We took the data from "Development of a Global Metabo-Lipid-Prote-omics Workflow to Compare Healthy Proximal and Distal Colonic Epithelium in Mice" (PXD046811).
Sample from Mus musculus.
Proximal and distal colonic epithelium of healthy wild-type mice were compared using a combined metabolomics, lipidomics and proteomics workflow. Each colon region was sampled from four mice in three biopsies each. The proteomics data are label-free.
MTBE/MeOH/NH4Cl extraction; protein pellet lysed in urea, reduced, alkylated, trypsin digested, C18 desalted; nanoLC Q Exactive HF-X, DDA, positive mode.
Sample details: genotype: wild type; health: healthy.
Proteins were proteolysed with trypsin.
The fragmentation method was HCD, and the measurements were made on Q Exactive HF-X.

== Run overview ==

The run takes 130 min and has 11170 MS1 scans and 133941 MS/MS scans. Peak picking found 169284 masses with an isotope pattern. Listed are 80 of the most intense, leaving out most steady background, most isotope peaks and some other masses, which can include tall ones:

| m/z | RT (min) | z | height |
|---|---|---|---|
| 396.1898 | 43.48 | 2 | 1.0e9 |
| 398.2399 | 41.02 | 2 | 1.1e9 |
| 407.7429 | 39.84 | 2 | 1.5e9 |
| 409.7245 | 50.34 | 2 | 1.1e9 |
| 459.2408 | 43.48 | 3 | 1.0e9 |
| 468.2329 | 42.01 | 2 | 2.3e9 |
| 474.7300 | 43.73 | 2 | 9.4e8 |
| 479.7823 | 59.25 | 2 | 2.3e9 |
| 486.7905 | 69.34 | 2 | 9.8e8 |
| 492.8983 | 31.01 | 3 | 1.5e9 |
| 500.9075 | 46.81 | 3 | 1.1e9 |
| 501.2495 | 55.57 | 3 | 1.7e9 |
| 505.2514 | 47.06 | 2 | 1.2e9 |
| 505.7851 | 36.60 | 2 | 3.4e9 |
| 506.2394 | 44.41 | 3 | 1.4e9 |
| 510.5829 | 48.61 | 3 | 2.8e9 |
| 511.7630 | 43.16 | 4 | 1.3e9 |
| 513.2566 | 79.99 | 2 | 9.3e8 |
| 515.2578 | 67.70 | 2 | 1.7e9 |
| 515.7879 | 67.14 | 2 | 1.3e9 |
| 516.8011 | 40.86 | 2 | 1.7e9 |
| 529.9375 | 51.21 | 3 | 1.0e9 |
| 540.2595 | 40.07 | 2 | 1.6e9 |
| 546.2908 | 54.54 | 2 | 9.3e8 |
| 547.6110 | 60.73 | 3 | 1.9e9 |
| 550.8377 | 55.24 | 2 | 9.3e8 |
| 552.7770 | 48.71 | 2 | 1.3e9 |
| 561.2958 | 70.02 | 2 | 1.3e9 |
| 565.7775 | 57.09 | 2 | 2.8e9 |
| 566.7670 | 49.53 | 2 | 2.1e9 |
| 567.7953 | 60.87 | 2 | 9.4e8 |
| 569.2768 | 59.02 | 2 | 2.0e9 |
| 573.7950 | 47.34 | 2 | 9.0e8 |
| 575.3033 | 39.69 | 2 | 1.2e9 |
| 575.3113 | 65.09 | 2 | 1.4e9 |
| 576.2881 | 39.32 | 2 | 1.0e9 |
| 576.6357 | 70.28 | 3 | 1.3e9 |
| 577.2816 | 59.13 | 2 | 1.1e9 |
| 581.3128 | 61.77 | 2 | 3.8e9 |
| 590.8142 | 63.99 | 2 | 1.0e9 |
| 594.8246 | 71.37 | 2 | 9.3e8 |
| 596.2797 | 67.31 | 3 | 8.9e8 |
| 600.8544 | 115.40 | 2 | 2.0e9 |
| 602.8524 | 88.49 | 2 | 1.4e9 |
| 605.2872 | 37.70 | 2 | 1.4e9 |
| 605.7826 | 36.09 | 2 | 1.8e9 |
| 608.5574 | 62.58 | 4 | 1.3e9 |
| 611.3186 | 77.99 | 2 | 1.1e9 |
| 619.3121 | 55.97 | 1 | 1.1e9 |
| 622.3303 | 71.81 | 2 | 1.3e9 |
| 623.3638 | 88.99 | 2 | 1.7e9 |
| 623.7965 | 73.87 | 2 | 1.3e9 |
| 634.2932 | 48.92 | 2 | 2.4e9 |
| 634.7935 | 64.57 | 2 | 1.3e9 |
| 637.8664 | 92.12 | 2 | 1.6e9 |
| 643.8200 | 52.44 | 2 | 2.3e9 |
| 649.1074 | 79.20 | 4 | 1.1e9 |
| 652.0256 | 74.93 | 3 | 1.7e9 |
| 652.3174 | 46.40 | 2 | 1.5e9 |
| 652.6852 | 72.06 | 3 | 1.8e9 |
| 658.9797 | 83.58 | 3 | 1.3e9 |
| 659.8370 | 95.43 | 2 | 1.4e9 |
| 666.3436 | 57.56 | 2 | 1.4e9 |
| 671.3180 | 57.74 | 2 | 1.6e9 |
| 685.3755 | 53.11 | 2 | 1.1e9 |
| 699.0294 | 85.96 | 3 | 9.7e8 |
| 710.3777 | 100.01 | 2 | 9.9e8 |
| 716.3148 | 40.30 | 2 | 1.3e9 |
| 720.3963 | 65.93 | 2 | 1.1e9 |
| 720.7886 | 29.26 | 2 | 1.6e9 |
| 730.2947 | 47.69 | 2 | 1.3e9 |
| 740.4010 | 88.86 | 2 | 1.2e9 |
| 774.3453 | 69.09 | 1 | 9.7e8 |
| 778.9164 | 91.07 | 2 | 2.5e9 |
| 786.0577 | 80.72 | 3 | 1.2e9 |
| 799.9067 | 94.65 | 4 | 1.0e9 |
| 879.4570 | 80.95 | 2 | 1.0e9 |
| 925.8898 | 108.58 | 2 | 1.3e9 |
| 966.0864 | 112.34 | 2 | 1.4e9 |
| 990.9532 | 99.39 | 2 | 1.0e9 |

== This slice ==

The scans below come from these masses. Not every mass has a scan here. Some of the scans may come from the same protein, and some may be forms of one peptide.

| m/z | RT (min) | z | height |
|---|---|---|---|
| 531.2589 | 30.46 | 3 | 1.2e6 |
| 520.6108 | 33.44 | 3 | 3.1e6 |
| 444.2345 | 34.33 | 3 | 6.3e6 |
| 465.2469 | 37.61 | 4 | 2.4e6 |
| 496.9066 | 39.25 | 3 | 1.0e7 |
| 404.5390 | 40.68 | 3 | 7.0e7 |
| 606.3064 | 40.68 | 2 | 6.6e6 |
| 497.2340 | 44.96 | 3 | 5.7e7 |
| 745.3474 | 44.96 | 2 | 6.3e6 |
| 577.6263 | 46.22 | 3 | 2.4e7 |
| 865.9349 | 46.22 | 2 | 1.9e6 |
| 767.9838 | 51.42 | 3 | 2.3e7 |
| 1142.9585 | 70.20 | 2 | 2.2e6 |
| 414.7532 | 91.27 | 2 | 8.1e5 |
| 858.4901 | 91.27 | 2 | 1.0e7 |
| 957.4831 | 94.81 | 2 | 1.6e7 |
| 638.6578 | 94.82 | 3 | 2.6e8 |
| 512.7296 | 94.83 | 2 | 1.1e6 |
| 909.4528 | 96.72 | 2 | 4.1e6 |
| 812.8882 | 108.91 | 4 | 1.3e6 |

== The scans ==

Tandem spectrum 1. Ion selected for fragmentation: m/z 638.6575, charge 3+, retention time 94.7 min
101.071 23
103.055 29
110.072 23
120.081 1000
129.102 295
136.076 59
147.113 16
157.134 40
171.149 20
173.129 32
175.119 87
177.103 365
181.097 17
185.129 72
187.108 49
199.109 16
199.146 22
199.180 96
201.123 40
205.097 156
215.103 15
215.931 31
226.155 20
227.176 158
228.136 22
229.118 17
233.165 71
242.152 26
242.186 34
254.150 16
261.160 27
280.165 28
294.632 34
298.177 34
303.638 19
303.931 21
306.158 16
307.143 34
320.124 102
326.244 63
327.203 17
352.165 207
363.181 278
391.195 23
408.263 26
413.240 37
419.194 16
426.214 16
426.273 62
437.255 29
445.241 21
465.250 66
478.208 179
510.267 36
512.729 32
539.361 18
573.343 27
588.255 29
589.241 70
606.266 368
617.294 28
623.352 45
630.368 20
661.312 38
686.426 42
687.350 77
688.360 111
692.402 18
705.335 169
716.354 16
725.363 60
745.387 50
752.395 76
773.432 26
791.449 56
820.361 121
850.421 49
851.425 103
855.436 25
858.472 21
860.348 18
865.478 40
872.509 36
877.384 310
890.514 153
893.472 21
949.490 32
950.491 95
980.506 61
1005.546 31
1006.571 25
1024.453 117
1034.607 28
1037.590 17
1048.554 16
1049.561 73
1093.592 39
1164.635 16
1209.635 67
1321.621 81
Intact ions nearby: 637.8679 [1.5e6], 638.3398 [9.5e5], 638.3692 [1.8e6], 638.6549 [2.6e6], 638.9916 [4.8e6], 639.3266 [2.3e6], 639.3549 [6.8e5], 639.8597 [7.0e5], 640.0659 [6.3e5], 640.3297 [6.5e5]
Assigned peaks:
imm F	120.081
y5	606.266
a2	177.103
y8	877.384
y3	363.181
b3	352.165
y4	478.208
y6	705.335
b2	205.097
b8	890.514
y7	820.361
y9	1024.453
internal FGD	320.124
y1	175.119
y12	1321.621
internal FI-CO	233.165
y5-NH3	589.241
b11	1209.635
b4	465.250
internal KPTV	426.273
y13^2	725.363
b7	791.449
internal DV-CO	187.108
internal TV	201.123
y12^2	661.312
b8-H2O	872.509
internal IK	242.186
y5-H2O^2	294.632
internal PTV	298.177
y9^2	512.729
internal TV-CO	173.129
y5-H2O	588.255
a4	437.255
internal PTV-H2O	280.165
internal PTVFGD	617.294
internal FI	261.160
b7-H2O	773.432
y15^2	855.436
imm Q	101.071
internal VQ	228.136
internal KP	226.155
y5^2	303.638
internal PT-H2O	181.097
b9	1037.590
internal KPT	327.203
internal PT	199.109
y13-H2O^2	716.354
internal VFGD	419.194
y2	306.158
internal DV	215.103
Interpretation: GFFIKPTVFGDVQDGMR
Posterior probability: 99%
From: Aldehyde dehydrogenase X, mitochondrial (Aldh1b1, Q9CZS1)
Apparently also in the isolation window: LALDIEIATYR/2 at m/z 639.36, with b2 185.129, b4 413.240, y4 510.267, y5 623.352, y6 752.395, y7 865.478, y8 980.506, y9 1093.592

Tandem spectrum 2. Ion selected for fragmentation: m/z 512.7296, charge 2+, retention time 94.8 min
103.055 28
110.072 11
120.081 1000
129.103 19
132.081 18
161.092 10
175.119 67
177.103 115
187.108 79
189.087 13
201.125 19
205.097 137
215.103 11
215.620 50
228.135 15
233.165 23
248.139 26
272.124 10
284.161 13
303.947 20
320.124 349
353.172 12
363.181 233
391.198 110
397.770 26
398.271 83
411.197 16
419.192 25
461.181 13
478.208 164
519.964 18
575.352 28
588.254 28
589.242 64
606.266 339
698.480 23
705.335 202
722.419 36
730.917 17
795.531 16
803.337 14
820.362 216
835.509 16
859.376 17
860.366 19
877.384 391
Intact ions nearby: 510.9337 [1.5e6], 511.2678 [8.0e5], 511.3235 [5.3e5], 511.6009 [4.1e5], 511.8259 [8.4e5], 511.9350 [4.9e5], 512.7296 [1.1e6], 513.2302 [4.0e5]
Compared with scan 1, the neutral mass is about 889.51 Da lighter. The two peak together, so the shorter may have broken off the longer in the ion source. The peaks in common include that scan's y1, y3, y4, y5, y6, y7 and y8. Shifted by that mass: scan 1's b11 to 320.124 (b3 here).
Assigned peaks:
imm F	120.081
y8	877.384
b3	320.124
y5	606.266
y3	363.181
y7	820.362
y6	705.335
y4	478.208
b2	205.097
a2	177.103
a4	391.198
internal DV-CO	187.108
y1	175.119
y5-NH3	589.242
y5-H2O	588.254
b4	419.192
y8-H2O	859.376
internal VQ	228.135
y7-NH3	803.337
y4-NH3	461.181
y6^2	353.172
internal DV	215.103
internal GDV	272.124
Interpretation: FGDVQDGMR
Posterior probability: 99%
From: Aldehyde dehydrogenase X, mitochondrial (Aldh1b1, Q9CZS1)

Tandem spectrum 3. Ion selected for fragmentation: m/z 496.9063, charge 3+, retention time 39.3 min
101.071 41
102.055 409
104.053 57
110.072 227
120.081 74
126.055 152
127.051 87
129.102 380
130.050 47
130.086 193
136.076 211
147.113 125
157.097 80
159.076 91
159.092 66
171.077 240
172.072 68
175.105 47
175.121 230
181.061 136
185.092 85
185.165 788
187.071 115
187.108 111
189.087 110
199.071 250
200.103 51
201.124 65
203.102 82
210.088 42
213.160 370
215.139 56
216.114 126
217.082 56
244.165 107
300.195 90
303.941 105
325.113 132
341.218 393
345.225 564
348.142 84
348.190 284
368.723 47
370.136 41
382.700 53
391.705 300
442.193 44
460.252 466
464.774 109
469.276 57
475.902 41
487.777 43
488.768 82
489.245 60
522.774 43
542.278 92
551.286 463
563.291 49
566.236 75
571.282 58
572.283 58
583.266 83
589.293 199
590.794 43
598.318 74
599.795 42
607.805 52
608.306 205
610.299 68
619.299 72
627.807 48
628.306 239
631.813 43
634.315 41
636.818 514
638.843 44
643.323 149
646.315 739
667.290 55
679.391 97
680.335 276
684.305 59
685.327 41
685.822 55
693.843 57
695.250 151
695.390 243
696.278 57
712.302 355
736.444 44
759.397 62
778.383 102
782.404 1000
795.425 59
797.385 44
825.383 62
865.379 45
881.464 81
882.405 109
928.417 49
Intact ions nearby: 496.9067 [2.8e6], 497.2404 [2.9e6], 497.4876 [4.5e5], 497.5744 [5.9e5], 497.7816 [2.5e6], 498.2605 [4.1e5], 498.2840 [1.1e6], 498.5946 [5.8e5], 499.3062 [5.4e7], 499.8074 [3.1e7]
Assigned peaks:
y6	646.315
y3	345.225
y12^2	636.818
y4	460.252
y10^2	551.286
a1	102.055
b7-H2O	712.302
y13^2	680.335
b2-H2O	199.071
y6-H2O	628.306
y1	175.121
y11^2	608.306
y5	589.293
a2	189.087
b9-H2O	882.405
y10-H2O^2	542.278
b8-H2O	825.383
y7	759.397
y5-H2O	571.282
b2	217.082
y12-H2O^2	627.807
y9^2	522.774
y11-NH3^2	599.795
b4-H2O	370.136
Interpretation: ESGNGRELGEDGLR
Posterior probability: 99%
From: Aldehyde dehydrogenase X, mitochondrial (Aldh1b1, Q9CZS1)
Apparently also in the isolation window: LVSPEQPPK/2 at m/z 497.78, with y1 147.113, b2 213.160, y2 244.165, y3 341.218, y4 469.276, y5 598.318, y7 782.404

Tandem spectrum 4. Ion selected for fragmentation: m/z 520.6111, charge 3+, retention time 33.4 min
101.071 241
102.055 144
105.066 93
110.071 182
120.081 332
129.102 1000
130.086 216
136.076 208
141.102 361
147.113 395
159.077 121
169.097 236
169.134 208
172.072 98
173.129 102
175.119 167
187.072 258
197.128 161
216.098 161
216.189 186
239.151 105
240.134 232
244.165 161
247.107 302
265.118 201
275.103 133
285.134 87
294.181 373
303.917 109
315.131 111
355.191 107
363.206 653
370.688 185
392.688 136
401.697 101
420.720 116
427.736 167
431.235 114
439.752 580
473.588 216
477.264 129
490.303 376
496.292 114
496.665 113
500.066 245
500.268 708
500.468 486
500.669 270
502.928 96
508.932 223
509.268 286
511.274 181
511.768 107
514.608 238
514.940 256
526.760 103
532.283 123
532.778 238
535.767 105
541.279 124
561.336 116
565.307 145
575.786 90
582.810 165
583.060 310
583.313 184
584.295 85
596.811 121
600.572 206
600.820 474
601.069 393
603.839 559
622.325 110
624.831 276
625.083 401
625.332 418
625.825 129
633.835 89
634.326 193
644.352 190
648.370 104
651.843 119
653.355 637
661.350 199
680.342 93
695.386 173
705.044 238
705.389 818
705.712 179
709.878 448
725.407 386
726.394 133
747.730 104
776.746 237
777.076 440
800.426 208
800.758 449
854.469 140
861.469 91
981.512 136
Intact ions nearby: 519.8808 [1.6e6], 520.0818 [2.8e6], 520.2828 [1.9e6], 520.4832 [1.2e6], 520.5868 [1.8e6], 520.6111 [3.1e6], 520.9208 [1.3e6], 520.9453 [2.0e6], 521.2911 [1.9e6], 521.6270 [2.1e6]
Assigned peaks:
y1-H2O	129.102
y7	705.389
b12-H2O^2 isotope	625.332
y1	147.113
y4	490.303
y2	294.181
imm F	120.081
b12-H2O^2	624.831
prec-NH3^3	514.940
imm Q	101.071
prec-H2O^3	514.608
b2-H2O	240.134
y1-NH3	130.086
y3^2	197.128
internal GSA	216.098
a1	102.055
y12^2	651.843
y5	561.336
b5-H2O	622.325
b6-H2O^2	355.191
b10^2	535.767
y6	648.370
b10-H2O^2	526.760
b11-NH3^2	575.786
b12^2	633.835
b11^2	584.295
Interpretation: EKRPESQGSAPVFK
Posterior probability: 99%
From: Myosin light chain kinase, smooth muscle (Mylk, Q6PDN3)

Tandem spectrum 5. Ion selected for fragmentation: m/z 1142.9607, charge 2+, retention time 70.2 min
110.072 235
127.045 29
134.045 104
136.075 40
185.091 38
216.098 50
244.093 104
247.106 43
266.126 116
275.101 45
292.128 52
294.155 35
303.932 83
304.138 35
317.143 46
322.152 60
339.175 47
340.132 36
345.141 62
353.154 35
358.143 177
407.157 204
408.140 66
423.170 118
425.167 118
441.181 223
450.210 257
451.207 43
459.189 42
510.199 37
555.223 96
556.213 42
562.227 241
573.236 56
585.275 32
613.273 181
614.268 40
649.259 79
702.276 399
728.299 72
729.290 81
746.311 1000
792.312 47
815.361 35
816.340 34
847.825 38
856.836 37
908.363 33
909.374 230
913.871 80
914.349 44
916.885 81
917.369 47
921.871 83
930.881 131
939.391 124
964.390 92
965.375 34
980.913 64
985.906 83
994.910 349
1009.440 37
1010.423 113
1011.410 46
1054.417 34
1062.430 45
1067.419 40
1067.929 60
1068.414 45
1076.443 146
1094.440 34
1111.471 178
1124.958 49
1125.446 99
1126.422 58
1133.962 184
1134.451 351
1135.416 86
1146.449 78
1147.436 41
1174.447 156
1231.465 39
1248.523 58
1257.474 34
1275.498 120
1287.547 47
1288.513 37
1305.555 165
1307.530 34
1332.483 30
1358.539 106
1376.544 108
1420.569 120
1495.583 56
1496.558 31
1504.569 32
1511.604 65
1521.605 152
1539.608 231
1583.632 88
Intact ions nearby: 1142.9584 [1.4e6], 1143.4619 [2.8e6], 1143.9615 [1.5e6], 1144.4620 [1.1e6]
Assigned peaks:
y6	746.311
b6	702.276
prec-NH3^2	1134.451
b17^2	994.910
internal PSHQ	450.210
y4	562.227
imm H	110.072
b13	1539.608
y7	909.374
b4-H2O	441.181
y3-H2O	407.157
prec-H2O^2	1133.962
internal PSHQY	613.273
y9	1111.471
b3	358.143
y11	1305.555
b10	1174.447
b13-H2O	1521.605
b18^2	1076.443
b16^2	930.881
y12	1420.569
b11	1275.498
y3	425.167
internal HQ	266.126
y8	1010.423
b12	1376.544
b12-H2O	1358.539
y1	134.045
internal NE	244.093
b5-H2O	555.223
y16^2	964.390
y13	1583.632
b16-H2O^2	921.871
b17-H2O^2	985.906
y6-NH3	729.290
y15^2	913.871
y5	649.259
a10	1146.449
y6-H2O	728.299
y3-NH3	408.140
a13	1511.604
internal TNE	345.141
internal PSH	322.152
b18-NH3^2	1067.929
y10	1248.523
b5	573.236
internal QY	292.128
internal TN	216.098
y11-H2O	1287.547
internal TTN	317.143
b4	459.189
b5-NH3	556.213
imm Y	136.075
internal PS	185.091
y11-NH3	1288.513
b3-H2O	340.132
internal PSH-H2O	304.138
b11-H2O	1257.474
y9-NH3	1094.440
Interpretation: C[Pyro-carbamidomethyl]LTTNEYDGHTTYPSHQYD
Posterior probability: 70%
Alternatives: something else (30%)
From: Flavin reductase (NADPH) (Blvrb, Q923D2), if the peptide is right

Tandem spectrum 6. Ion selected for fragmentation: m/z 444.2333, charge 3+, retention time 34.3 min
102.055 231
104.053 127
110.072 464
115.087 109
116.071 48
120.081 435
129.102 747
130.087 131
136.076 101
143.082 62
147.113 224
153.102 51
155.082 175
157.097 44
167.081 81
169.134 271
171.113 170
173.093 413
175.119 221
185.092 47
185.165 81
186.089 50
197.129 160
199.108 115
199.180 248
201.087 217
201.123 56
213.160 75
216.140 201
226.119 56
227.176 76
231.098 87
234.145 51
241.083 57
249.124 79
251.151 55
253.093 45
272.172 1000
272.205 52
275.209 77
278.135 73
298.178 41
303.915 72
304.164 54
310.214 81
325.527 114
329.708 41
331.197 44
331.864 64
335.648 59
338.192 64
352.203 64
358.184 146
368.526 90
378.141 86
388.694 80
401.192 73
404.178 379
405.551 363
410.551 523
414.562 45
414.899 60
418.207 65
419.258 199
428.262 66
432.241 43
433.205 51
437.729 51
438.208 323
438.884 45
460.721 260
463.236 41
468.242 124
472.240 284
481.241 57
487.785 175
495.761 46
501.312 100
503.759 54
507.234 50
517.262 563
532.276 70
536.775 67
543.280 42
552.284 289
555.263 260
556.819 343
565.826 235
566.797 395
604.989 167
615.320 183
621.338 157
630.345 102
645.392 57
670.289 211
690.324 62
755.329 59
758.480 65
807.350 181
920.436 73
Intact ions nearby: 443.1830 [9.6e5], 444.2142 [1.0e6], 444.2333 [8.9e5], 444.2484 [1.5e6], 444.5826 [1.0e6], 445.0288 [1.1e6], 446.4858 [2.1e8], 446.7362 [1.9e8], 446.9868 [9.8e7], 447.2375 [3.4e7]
Assigned peaks:
y8^2	517.262
y10^3	410.551
imm H	110.072
y9^2	566.797
y6^2	404.178
y7^2	460.721
y4	555.263
imm E	102.055
y1	175.119
y5	670.289
y10^2	615.320
y6	807.350
a2	171.113
b2	199.108
internal PVL	310.214
y7	920.436
y4^2	278.135
y3	418.207
y5^2	335.648
y2	304.164
b3	298.178
Interpretation: TPVLLHDHNER
Posterior probability: 99%
From: Aminoacylase-1 (Acy1, Q99JW2)

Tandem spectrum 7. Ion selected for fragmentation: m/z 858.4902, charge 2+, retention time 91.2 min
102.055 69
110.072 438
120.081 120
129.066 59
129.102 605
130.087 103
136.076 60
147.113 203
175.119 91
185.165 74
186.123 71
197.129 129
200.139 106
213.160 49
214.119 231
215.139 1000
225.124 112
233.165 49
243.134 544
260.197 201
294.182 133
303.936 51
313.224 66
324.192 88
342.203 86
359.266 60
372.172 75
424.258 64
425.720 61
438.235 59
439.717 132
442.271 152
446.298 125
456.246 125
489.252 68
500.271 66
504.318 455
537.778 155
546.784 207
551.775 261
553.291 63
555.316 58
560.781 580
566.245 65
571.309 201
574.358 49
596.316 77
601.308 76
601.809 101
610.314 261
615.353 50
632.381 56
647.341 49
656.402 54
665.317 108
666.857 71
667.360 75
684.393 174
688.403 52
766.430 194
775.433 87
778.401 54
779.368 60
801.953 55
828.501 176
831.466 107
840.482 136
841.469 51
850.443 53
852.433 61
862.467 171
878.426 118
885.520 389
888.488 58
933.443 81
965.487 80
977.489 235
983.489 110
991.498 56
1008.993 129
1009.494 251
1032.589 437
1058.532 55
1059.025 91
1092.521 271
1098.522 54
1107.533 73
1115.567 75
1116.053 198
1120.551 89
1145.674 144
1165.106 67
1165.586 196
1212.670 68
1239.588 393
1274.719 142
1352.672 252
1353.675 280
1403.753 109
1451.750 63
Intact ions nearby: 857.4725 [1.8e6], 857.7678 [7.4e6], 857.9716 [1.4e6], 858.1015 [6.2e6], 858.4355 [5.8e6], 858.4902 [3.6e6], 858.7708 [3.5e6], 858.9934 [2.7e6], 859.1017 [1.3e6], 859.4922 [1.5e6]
Assigned peaks:
y1-H2O	129.102
y4	504.318
y9	1032.589
y8	885.520
y1	147.113
b5	571.309
y13^2	766.430
y7	828.501
b6	684.393
b4	442.271
y10	1145.674
y11	1274.719
y2	294.182
imm F	120.081
y12	1403.753
b7	831.466
y1-NH3	130.087
b6-NH3	667.360
imm E	102.055
b11	1212.670
internal KEEI	500.271
b3	313.224
b4-H2O	424.258
b8	888.488
y5	632.381
y14^2	801.953
a6	656.402
y5-NH3	615.353
Interpretation: IAKEEIFGPVQPLFK
Posterior probability: 99%
From: Aldehyde dehydrogenase X, mitochondrial (Aldh1b1, Q9CZS1)
Apparently also in the isolation window: EIVNVGHSFHVIFDDSSNQSVLK/3 at m/z 857.77, with b2 243.134, y2 260.197, b3 342.203, y3 359.266, y4 446.298, b4 456.246, b5 555.316, y5 574.358, y6 688.403, y7 775.433, y8 862.467, y9 977.489, y10 1092.521, b10 1120.551, y11 1239.588, y12 1352.672, y13 1451.750

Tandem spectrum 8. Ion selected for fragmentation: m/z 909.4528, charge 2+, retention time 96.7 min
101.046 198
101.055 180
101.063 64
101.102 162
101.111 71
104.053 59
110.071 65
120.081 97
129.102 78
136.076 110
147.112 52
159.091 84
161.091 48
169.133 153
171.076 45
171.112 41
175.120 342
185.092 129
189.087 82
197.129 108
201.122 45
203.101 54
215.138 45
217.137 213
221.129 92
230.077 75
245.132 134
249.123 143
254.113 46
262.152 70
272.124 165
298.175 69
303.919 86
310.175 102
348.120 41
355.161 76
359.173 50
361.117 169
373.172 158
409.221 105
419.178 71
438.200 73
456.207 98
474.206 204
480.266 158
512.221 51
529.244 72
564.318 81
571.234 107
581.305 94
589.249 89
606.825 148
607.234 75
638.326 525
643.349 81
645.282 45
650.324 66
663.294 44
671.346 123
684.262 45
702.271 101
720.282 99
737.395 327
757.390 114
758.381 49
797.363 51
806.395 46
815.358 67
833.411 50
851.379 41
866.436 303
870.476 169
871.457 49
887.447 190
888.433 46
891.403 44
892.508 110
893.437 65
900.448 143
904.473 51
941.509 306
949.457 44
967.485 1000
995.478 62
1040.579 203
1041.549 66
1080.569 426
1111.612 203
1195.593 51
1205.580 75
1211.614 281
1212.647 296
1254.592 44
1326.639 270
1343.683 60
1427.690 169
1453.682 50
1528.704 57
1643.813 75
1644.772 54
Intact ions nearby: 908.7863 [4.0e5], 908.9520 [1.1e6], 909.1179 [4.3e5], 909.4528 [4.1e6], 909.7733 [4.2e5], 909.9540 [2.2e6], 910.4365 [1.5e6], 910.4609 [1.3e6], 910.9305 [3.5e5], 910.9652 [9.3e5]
Assigned peaks:
y8	941.509
y11	1212.647
a2	217.137
b4	474.206
y10	1111.612
y9	1040.579
internal MND	361.117
y7	870.476
y11^2	606.825
prec-NH3^2	900.448
b2	245.132
y6	757.390
imm Y	136.076
y2	310.175
y5	643.349
y1-H2O	129.102
y12	1343.683
imm M	104.053
y1	147.112
b3	359.173
internal DMT	348.120
Interpretation: LMNDMTAVALNYGIYK selected as M+1
Posterior probability: 90%

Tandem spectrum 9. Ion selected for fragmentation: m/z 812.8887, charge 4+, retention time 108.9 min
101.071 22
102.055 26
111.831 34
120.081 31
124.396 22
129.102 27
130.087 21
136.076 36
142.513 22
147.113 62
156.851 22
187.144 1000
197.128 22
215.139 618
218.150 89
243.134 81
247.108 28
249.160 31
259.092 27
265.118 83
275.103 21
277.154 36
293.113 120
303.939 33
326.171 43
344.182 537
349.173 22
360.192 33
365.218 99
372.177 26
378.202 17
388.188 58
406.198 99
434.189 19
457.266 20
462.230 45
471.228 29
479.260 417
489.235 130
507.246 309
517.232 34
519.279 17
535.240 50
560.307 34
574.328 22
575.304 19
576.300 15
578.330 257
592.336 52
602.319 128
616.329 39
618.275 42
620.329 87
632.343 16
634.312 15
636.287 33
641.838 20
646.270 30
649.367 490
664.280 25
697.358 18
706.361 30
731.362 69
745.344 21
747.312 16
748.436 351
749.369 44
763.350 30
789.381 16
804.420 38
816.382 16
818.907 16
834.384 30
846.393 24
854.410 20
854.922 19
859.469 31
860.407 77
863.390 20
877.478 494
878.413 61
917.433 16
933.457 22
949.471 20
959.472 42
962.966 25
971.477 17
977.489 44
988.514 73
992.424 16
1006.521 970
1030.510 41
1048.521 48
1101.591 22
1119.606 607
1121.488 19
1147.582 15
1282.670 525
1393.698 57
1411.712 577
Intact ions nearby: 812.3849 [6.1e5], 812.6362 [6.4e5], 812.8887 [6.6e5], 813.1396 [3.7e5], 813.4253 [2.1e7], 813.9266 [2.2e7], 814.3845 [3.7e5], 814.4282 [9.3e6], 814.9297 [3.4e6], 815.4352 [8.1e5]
Assigned peaks:
y1	147.113
b14	1393.698
y6	616.329
imm F	120.081
y1-H2O	129.102
imm E	102.055
b19-NH3^2	962.966
y3	349.173
imm Q	101.071
y1-NH3	130.087
b17^2	854.410
y8	863.390
y10	1121.488
b14^2	697.358
b19^2	971.477
y5	519.279
b16^2	818.907
y9	992.424
b12^2	576.300
Interpretation: HKQSGGSVGALEELENAFSLAEESC[Carbamidomethyl]PGISDK selected as M+2
Posterior probability: 90%
From: Serine/threonine-protein kinase 25 (Stk25, Q9Z2W1)

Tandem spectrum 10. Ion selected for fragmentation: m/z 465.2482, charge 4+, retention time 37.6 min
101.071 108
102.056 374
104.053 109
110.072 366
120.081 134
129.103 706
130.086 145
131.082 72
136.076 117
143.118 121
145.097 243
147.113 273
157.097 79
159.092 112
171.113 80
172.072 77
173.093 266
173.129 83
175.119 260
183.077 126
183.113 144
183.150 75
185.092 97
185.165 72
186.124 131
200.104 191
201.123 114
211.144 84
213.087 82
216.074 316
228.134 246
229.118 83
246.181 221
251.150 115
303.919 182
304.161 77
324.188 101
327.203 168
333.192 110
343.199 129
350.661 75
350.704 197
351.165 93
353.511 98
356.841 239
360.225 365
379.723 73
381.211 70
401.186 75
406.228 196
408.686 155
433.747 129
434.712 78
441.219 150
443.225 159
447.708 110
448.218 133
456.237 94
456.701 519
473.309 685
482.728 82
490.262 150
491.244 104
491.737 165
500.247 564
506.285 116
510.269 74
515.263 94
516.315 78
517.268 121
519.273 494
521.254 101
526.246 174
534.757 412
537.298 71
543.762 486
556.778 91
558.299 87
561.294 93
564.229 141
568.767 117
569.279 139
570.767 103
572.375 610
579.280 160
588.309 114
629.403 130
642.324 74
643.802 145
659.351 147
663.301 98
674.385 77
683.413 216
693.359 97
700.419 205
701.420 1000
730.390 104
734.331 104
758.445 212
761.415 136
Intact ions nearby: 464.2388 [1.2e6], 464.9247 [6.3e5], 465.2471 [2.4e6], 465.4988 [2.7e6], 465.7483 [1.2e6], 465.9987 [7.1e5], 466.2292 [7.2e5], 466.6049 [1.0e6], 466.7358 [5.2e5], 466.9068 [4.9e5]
Assigned peaks:
y6	701.420
b2^2	129.103
y4	473.309
y5	572.375
b10^2	500.247
b11^2	543.762
b11-H2O^2	534.757
imm E	102.056
y3	360.225
y1	147.113
y2	246.181
y6-H2O	683.413
b3-NH3	327.203
b10-NH3^2	491.737
b12^2	579.280
b9^2	443.225
b13^2	643.802
y1-NH3	130.086
y3-NH3	343.199
b10-H2O^2	491.244
b12-NH3^2	570.767
b9-NH3^2	434.712
Interpretation: KKSPSENGGNSAEVLNVK
Posterior probability: 99%
From: Myosin light chain kinase, smooth muscle (Mylk, Q6PDN3)

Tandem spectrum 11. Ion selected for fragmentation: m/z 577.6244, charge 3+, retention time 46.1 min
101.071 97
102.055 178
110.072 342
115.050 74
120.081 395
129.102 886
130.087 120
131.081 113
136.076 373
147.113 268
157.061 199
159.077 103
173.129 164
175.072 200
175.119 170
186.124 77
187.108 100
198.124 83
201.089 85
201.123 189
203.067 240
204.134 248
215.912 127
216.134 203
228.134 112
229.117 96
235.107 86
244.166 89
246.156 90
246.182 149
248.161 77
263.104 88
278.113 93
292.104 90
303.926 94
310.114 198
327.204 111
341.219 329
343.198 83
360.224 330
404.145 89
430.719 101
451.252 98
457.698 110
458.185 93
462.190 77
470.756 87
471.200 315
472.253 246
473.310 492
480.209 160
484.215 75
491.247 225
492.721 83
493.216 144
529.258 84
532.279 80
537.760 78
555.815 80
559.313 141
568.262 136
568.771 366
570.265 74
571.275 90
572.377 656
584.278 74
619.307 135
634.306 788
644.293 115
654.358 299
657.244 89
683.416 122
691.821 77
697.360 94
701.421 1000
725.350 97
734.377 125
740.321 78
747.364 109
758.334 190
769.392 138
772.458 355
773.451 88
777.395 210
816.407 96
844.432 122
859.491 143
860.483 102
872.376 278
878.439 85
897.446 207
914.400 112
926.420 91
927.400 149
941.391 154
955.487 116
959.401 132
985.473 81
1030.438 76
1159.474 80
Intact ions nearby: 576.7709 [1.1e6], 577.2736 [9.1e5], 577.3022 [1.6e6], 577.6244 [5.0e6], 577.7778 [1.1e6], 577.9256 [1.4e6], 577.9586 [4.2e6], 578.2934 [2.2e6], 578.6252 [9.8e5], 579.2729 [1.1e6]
Relative to scan 10, this peptide measures about 127.11 Da lighter. The peaks in common include that scan's y1, y2, y3, y4, y5 and y6. Moved by the same mass, divided by the ion's charge: scan 10's b11^2 to 480.209 (b10^2 here).
Assigned peaks:
y6	701.421
y1-H2O	129.102
y5	572.377
y4	473.310
y7	772.458
y3	360.224
b10-H2O^2	471.200
b9	872.376
y1	147.113
b2	216.134
b8	758.334
imm E	102.055
b10^2	480.209
b10-H2O	941.391
y2	246.182
y8	859.491
b10	959.401
y6-H2O	683.416
y1-NH3	130.087
b6	644.293
internal VLN	327.204
b5	529.258
y3-NH3	343.198
b2-H2O	198.124
b8-H2O	740.321
b11	1030.438
Interpretation: KSPSEN[Deamidated]GGNSAEVLNVK
Posterior probability: 98%
From: Myosin light chain kinase, smooth muscle (Mylk, Q6PDN3)

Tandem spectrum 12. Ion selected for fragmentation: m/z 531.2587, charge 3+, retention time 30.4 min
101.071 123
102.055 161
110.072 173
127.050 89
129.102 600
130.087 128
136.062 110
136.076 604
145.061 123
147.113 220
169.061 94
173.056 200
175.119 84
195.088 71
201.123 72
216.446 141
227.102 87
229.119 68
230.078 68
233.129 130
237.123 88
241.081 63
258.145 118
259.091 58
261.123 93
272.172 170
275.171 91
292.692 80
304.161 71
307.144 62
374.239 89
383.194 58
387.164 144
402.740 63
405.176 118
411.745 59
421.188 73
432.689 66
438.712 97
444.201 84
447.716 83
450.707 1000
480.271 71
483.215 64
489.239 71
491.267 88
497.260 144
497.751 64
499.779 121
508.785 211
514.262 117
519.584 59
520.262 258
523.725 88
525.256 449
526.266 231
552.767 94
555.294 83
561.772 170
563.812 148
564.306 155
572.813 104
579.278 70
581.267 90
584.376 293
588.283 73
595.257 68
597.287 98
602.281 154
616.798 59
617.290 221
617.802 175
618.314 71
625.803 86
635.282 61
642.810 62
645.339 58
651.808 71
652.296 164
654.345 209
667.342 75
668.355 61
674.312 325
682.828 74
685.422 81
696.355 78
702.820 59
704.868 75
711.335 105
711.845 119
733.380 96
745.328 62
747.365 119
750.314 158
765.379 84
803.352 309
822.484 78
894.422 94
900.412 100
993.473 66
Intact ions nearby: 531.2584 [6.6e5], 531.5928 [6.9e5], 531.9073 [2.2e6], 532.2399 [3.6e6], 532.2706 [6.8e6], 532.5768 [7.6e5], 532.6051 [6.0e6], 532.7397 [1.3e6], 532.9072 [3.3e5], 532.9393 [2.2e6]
Assigned peaks:
y1-H2O	129.102
prec-H2O^3	525.256
y4	520.262
y1	147.113
y10^2	617.802
a1	102.055
y6	750.314
y1-NH3	130.087
b5-H2O	597.287
b6-H2O	696.355
y11^2	667.342
y3	421.188
y8^2	489.239
b2-H2O	241.081
y2	307.144
y5	635.282
b2	259.091
Interpretation: EEVKEVKN[Deamidated]DVNC[Carbamidomethyl]K
Posterior probability: 99%
From: Myosin light chain kinase, smooth muscle (Mylk, Q6PDN3)

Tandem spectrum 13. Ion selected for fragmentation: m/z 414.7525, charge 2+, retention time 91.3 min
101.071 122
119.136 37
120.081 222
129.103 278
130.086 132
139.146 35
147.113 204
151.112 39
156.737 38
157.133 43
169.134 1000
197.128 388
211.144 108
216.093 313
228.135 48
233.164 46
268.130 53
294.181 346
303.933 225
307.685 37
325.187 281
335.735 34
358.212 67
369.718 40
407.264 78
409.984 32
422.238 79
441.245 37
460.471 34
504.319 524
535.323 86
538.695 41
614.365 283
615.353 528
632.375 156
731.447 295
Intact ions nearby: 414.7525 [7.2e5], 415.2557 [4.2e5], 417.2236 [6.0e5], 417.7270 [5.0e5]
Relative to scan 7, the neutral mass is about 887.48 Da lighter. The two peak together, so the shorter may have broken off the longer in the ion source. Shared peaks include scan 7's y1, y2, y4 and y5. Shifted by that mass: that scan's b11 to 325.187 (b3 here).
Assigned peaks:
a2	169.134
y5-NH3	615.353
y4	504.319
b2	197.128
y2	294.181
y6	731.447
b3	325.187
y1-H2O	129.103
imm F	120.081
y1	147.113
y5	632.375
y1-NH3	130.086
imm Q	101.071
internal PL	211.144
b5	535.323
b4	422.238
y3	407.264
internal PLF	358.212
internal VQ	228.135
Interpretation: PVQPLFK
Posterior probability: 99%
From: Aldehyde dehydrogenase X, mitochondrial (Aldh1b1, Q9CZS1)

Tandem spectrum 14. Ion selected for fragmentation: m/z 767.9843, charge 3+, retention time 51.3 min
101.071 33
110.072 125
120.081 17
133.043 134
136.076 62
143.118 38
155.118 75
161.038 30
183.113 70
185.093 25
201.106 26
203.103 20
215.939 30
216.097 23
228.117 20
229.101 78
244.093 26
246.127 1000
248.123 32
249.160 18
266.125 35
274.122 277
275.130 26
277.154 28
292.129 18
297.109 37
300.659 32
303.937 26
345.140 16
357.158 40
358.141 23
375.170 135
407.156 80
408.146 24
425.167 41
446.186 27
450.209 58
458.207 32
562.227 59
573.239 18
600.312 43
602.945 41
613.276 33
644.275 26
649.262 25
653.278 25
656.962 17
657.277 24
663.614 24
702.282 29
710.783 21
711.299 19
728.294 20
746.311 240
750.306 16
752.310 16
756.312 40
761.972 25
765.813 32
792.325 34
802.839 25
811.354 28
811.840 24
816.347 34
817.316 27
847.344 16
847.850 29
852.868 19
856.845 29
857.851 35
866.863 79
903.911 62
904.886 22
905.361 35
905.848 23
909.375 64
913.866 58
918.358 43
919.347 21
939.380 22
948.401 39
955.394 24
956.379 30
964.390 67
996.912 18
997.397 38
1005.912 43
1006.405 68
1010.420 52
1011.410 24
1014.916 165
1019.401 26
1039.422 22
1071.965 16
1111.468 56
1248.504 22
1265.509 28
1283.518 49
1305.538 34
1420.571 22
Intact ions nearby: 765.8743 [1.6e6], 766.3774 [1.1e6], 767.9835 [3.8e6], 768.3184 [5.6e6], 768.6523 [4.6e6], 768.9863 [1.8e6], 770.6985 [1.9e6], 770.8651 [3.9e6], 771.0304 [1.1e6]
Assigned peaks:
a2	246.127
b2	274.122
y6	746.311
y17^2	1014.916
b3	375.170
a1	133.043
imm H	110.072
y3-H2O	407.156
y17-NH3^2	1006.405
y16^2	964.390
y7	909.375
imm Y	136.076
y4	562.227
y15^2	913.866
internal PSHQ	450.209
y9	1111.468
y8	1010.420
y17-H2O^2	1005.912
y3	425.167
b3-H2O	357.158
b8	997.397
y2	297.109
y15-NH3^2	905.361
internal HQ	266.125
y13^2	792.325
y11	1305.538
internal PSHQY	613.276
imm Q	101.071
b4-H2O	458.207
y14-H2O^2	847.850
y14^2	856.845
b6-NH3	702.282
y7-H2O^2	446.186
y11-H2O^2	644.275
internal NE	244.093
internal PS	185.093
y11^2	653.278
prec-H2O^3	761.972
y5	649.262
y16-H2O^2	955.394
internal TN	216.097
y12	1420.571
y6-H2O	728.294
internal TT	203.103
internal QY	292.129
b5-NH3	573.239
internal TNE	345.140
Interpretation: C[Carbamidomethyl]LTTNEYDGHTTYPSHQYD
Posterior probability: 99%
From: Flavin reductase (NADPH) (Blvrb, Q923D2)

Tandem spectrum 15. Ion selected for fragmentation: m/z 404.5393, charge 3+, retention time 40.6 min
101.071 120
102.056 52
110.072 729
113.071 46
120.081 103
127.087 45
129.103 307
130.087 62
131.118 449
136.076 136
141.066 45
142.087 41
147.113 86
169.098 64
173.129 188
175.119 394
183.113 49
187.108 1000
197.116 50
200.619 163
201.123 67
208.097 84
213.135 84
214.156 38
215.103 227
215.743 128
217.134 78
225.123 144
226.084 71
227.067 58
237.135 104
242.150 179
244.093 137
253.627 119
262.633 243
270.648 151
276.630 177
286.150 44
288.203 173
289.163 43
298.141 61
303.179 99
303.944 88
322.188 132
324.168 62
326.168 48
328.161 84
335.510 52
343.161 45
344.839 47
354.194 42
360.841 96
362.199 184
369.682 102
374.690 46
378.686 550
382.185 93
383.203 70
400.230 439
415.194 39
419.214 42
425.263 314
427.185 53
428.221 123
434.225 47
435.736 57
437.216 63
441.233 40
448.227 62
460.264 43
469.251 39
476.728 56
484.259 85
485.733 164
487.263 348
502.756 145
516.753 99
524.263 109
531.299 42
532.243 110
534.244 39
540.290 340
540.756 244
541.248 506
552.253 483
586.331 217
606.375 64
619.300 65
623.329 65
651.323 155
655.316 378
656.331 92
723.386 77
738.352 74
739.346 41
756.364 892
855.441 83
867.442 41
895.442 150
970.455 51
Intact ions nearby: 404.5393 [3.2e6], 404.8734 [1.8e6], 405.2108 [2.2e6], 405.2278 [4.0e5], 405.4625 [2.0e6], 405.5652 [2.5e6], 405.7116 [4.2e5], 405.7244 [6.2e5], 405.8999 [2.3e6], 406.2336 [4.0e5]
Assigned peaks:
y6	756.364
imm H	110.072
y6^2	378.686
y9-NH3^2	541.248
y1	175.119
y5	655.316
y4	540.290
y3	425.263
y9-H2O^2	540.756
b2	242.150
y2	288.203
y8^2	485.733
y4^2	270.648
b2-NH3	225.123
y7^2	428.221
imm Q	101.071
y6-H2O^2	369.682
y3^2	213.135
y5^2	328.161
y6-H2O	738.352
y8-H2O^2	476.728
y8	970.455
internal QDV	343.161
y7-H2O^2	419.214
a2	214.156
Interpretation: LQDVTDDHIR
Posterior probability: 99%
From: Flavin reductase (NADPH) (Blvrb, Q923D2)
Apparently also in the isolation window: EREHVPFHVSPGAR/4 at m/z 405.21, with b2 286.150, y3 303.179, y4 400.230, b3 415.194, y5 487.263, b4 552.253, y6 586.331, b5 651.323, y7 723.386, b7 895.442

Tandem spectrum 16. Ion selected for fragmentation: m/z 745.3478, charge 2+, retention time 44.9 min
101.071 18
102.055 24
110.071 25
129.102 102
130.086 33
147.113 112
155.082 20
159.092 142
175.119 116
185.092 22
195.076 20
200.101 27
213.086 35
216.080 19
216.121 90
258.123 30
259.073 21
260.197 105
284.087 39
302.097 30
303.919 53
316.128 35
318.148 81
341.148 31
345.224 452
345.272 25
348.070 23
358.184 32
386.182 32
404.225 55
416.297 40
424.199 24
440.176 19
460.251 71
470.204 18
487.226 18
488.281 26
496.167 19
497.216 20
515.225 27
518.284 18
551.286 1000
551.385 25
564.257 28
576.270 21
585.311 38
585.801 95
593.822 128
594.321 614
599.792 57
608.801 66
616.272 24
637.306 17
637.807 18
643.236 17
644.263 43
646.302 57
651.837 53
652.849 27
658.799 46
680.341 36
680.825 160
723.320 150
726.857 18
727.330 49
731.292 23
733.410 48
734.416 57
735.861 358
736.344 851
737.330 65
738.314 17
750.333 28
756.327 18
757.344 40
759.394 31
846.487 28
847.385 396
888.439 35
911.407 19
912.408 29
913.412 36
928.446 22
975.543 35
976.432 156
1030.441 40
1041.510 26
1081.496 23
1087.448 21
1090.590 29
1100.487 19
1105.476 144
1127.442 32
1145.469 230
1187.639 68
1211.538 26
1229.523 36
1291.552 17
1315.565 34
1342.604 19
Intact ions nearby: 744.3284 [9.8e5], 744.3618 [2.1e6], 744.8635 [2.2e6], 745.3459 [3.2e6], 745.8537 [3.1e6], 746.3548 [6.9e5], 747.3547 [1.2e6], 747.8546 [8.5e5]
Compared with scan 3, this peptide measures about 0.98 Da heavier. The peaks in common include scan 3's y1, y3, y4, y7 and y10^2. Shifted by that mass, divided by the ion's charge: scan 3's y11^2 to 608.801, y12^2 to 637.306, y13^2 to 680.825.
Assigned peaks:
y10^2	551.286
prec-H2O^2	736.344
y3	345.224
b11	1145.469
y13^2	680.825
y1	175.119
y4	460.251
y11^2	608.801
y11-H2O^2	599.792
b10	1030.441
internal GED-H2O	284.087
y8	888.439
b13	1315.565
y7	759.394
internal GED	302.097
a1	102.055
b7	731.292
y12^2 isotope	637.807
y12^2	637.306
Interpretation: ESGN[Deamidated]GRELGEDGLR
Posterior probability: 99%
From: Aldehyde dehydrogenase X, mitochondrial (Aldh1b1, Q9CZS1)

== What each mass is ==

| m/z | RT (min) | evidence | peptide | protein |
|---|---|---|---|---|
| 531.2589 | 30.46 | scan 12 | EEVKEVKN[Deamidated]DVNC[Carbamidomethyl]K | Mylk |
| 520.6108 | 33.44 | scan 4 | EKRPESQGSAPVFK | Mylk |
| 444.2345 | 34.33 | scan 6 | TPVLLHDHNER | Acy1 |
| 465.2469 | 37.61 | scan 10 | KKSPSENGGNSAEVLNVK | Mylk |
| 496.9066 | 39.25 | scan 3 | ESGNGRELGEDGLR | Aldh1b1 |
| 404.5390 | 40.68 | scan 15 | LQDVTDDHIR | Blvrb |
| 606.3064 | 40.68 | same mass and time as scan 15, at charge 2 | LQDVTDDHIR | Blvrb |
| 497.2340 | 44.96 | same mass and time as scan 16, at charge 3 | ESGN[Deamidated]GRELGEDGLR | Aldh1b1 |
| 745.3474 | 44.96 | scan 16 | ESGN[Deamidated]GRELGEDGLR | Aldh1b1 |
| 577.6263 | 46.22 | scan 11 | KSPSEN[Deamidated]GGNSAEVLNVK | Mylk |
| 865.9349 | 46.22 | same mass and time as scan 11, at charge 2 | KSPSEN[Deamidated]GGNSAEVLNVK | Mylk |
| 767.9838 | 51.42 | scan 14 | C[Carbamidomethyl]LTTNEYDGHTTYPSHQYD | Blvrb |
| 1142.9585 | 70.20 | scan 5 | C[Pyro-carbamidomethyl]LTTNEYDGHTTYPSHQYD (uncertain) | Blvrb, if the peptide is right |
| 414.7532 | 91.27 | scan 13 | PVQPLFK | Aldh1b1 |
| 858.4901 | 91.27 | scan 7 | IAKEEIFGPVQPLFK | Aldh1b1 |
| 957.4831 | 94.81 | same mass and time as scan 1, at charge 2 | GFFIKPTVFGDVQDGMR | Aldh1b1 |
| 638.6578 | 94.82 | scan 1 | GFFIKPTVFGDVQDGMR | Aldh1b1 |
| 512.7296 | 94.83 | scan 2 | FGDVQDGMR | Aldh1b1 |
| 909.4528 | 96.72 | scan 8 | LMNDMTAVALNYGIYK selected as M+1 | - |
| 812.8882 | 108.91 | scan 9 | HKQSGGSVGALEELENAFSLAEESC[Carbamidomethyl]PGISDK selected as M+2 | Stk25 |

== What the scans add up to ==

- Scans 1, 2, 3, 7, 13 and 16: 5 peptides of Aldehyde dehydrogenase X, mitochondrial (Aldh1b1, Q9CZS1). These scans cover residues 397-428 and 489-502 of its 519 residues.
- Scans 4, 10, 11 and 12: 4 peptides of Myosin light chain kinase, smooth muscle (Mylk, Q6PDN3). These scans cover residues 976-993, 1088-1100 and 1110-1123 of its 1941 residues.
- Scans 14 and 15: 2 peptides of Flavin reductase (NADPH) (Blvrb, Q923D2). These scans cover residues 125-134 and 188-206 of its 206 residues. Scan 5 may belong here too.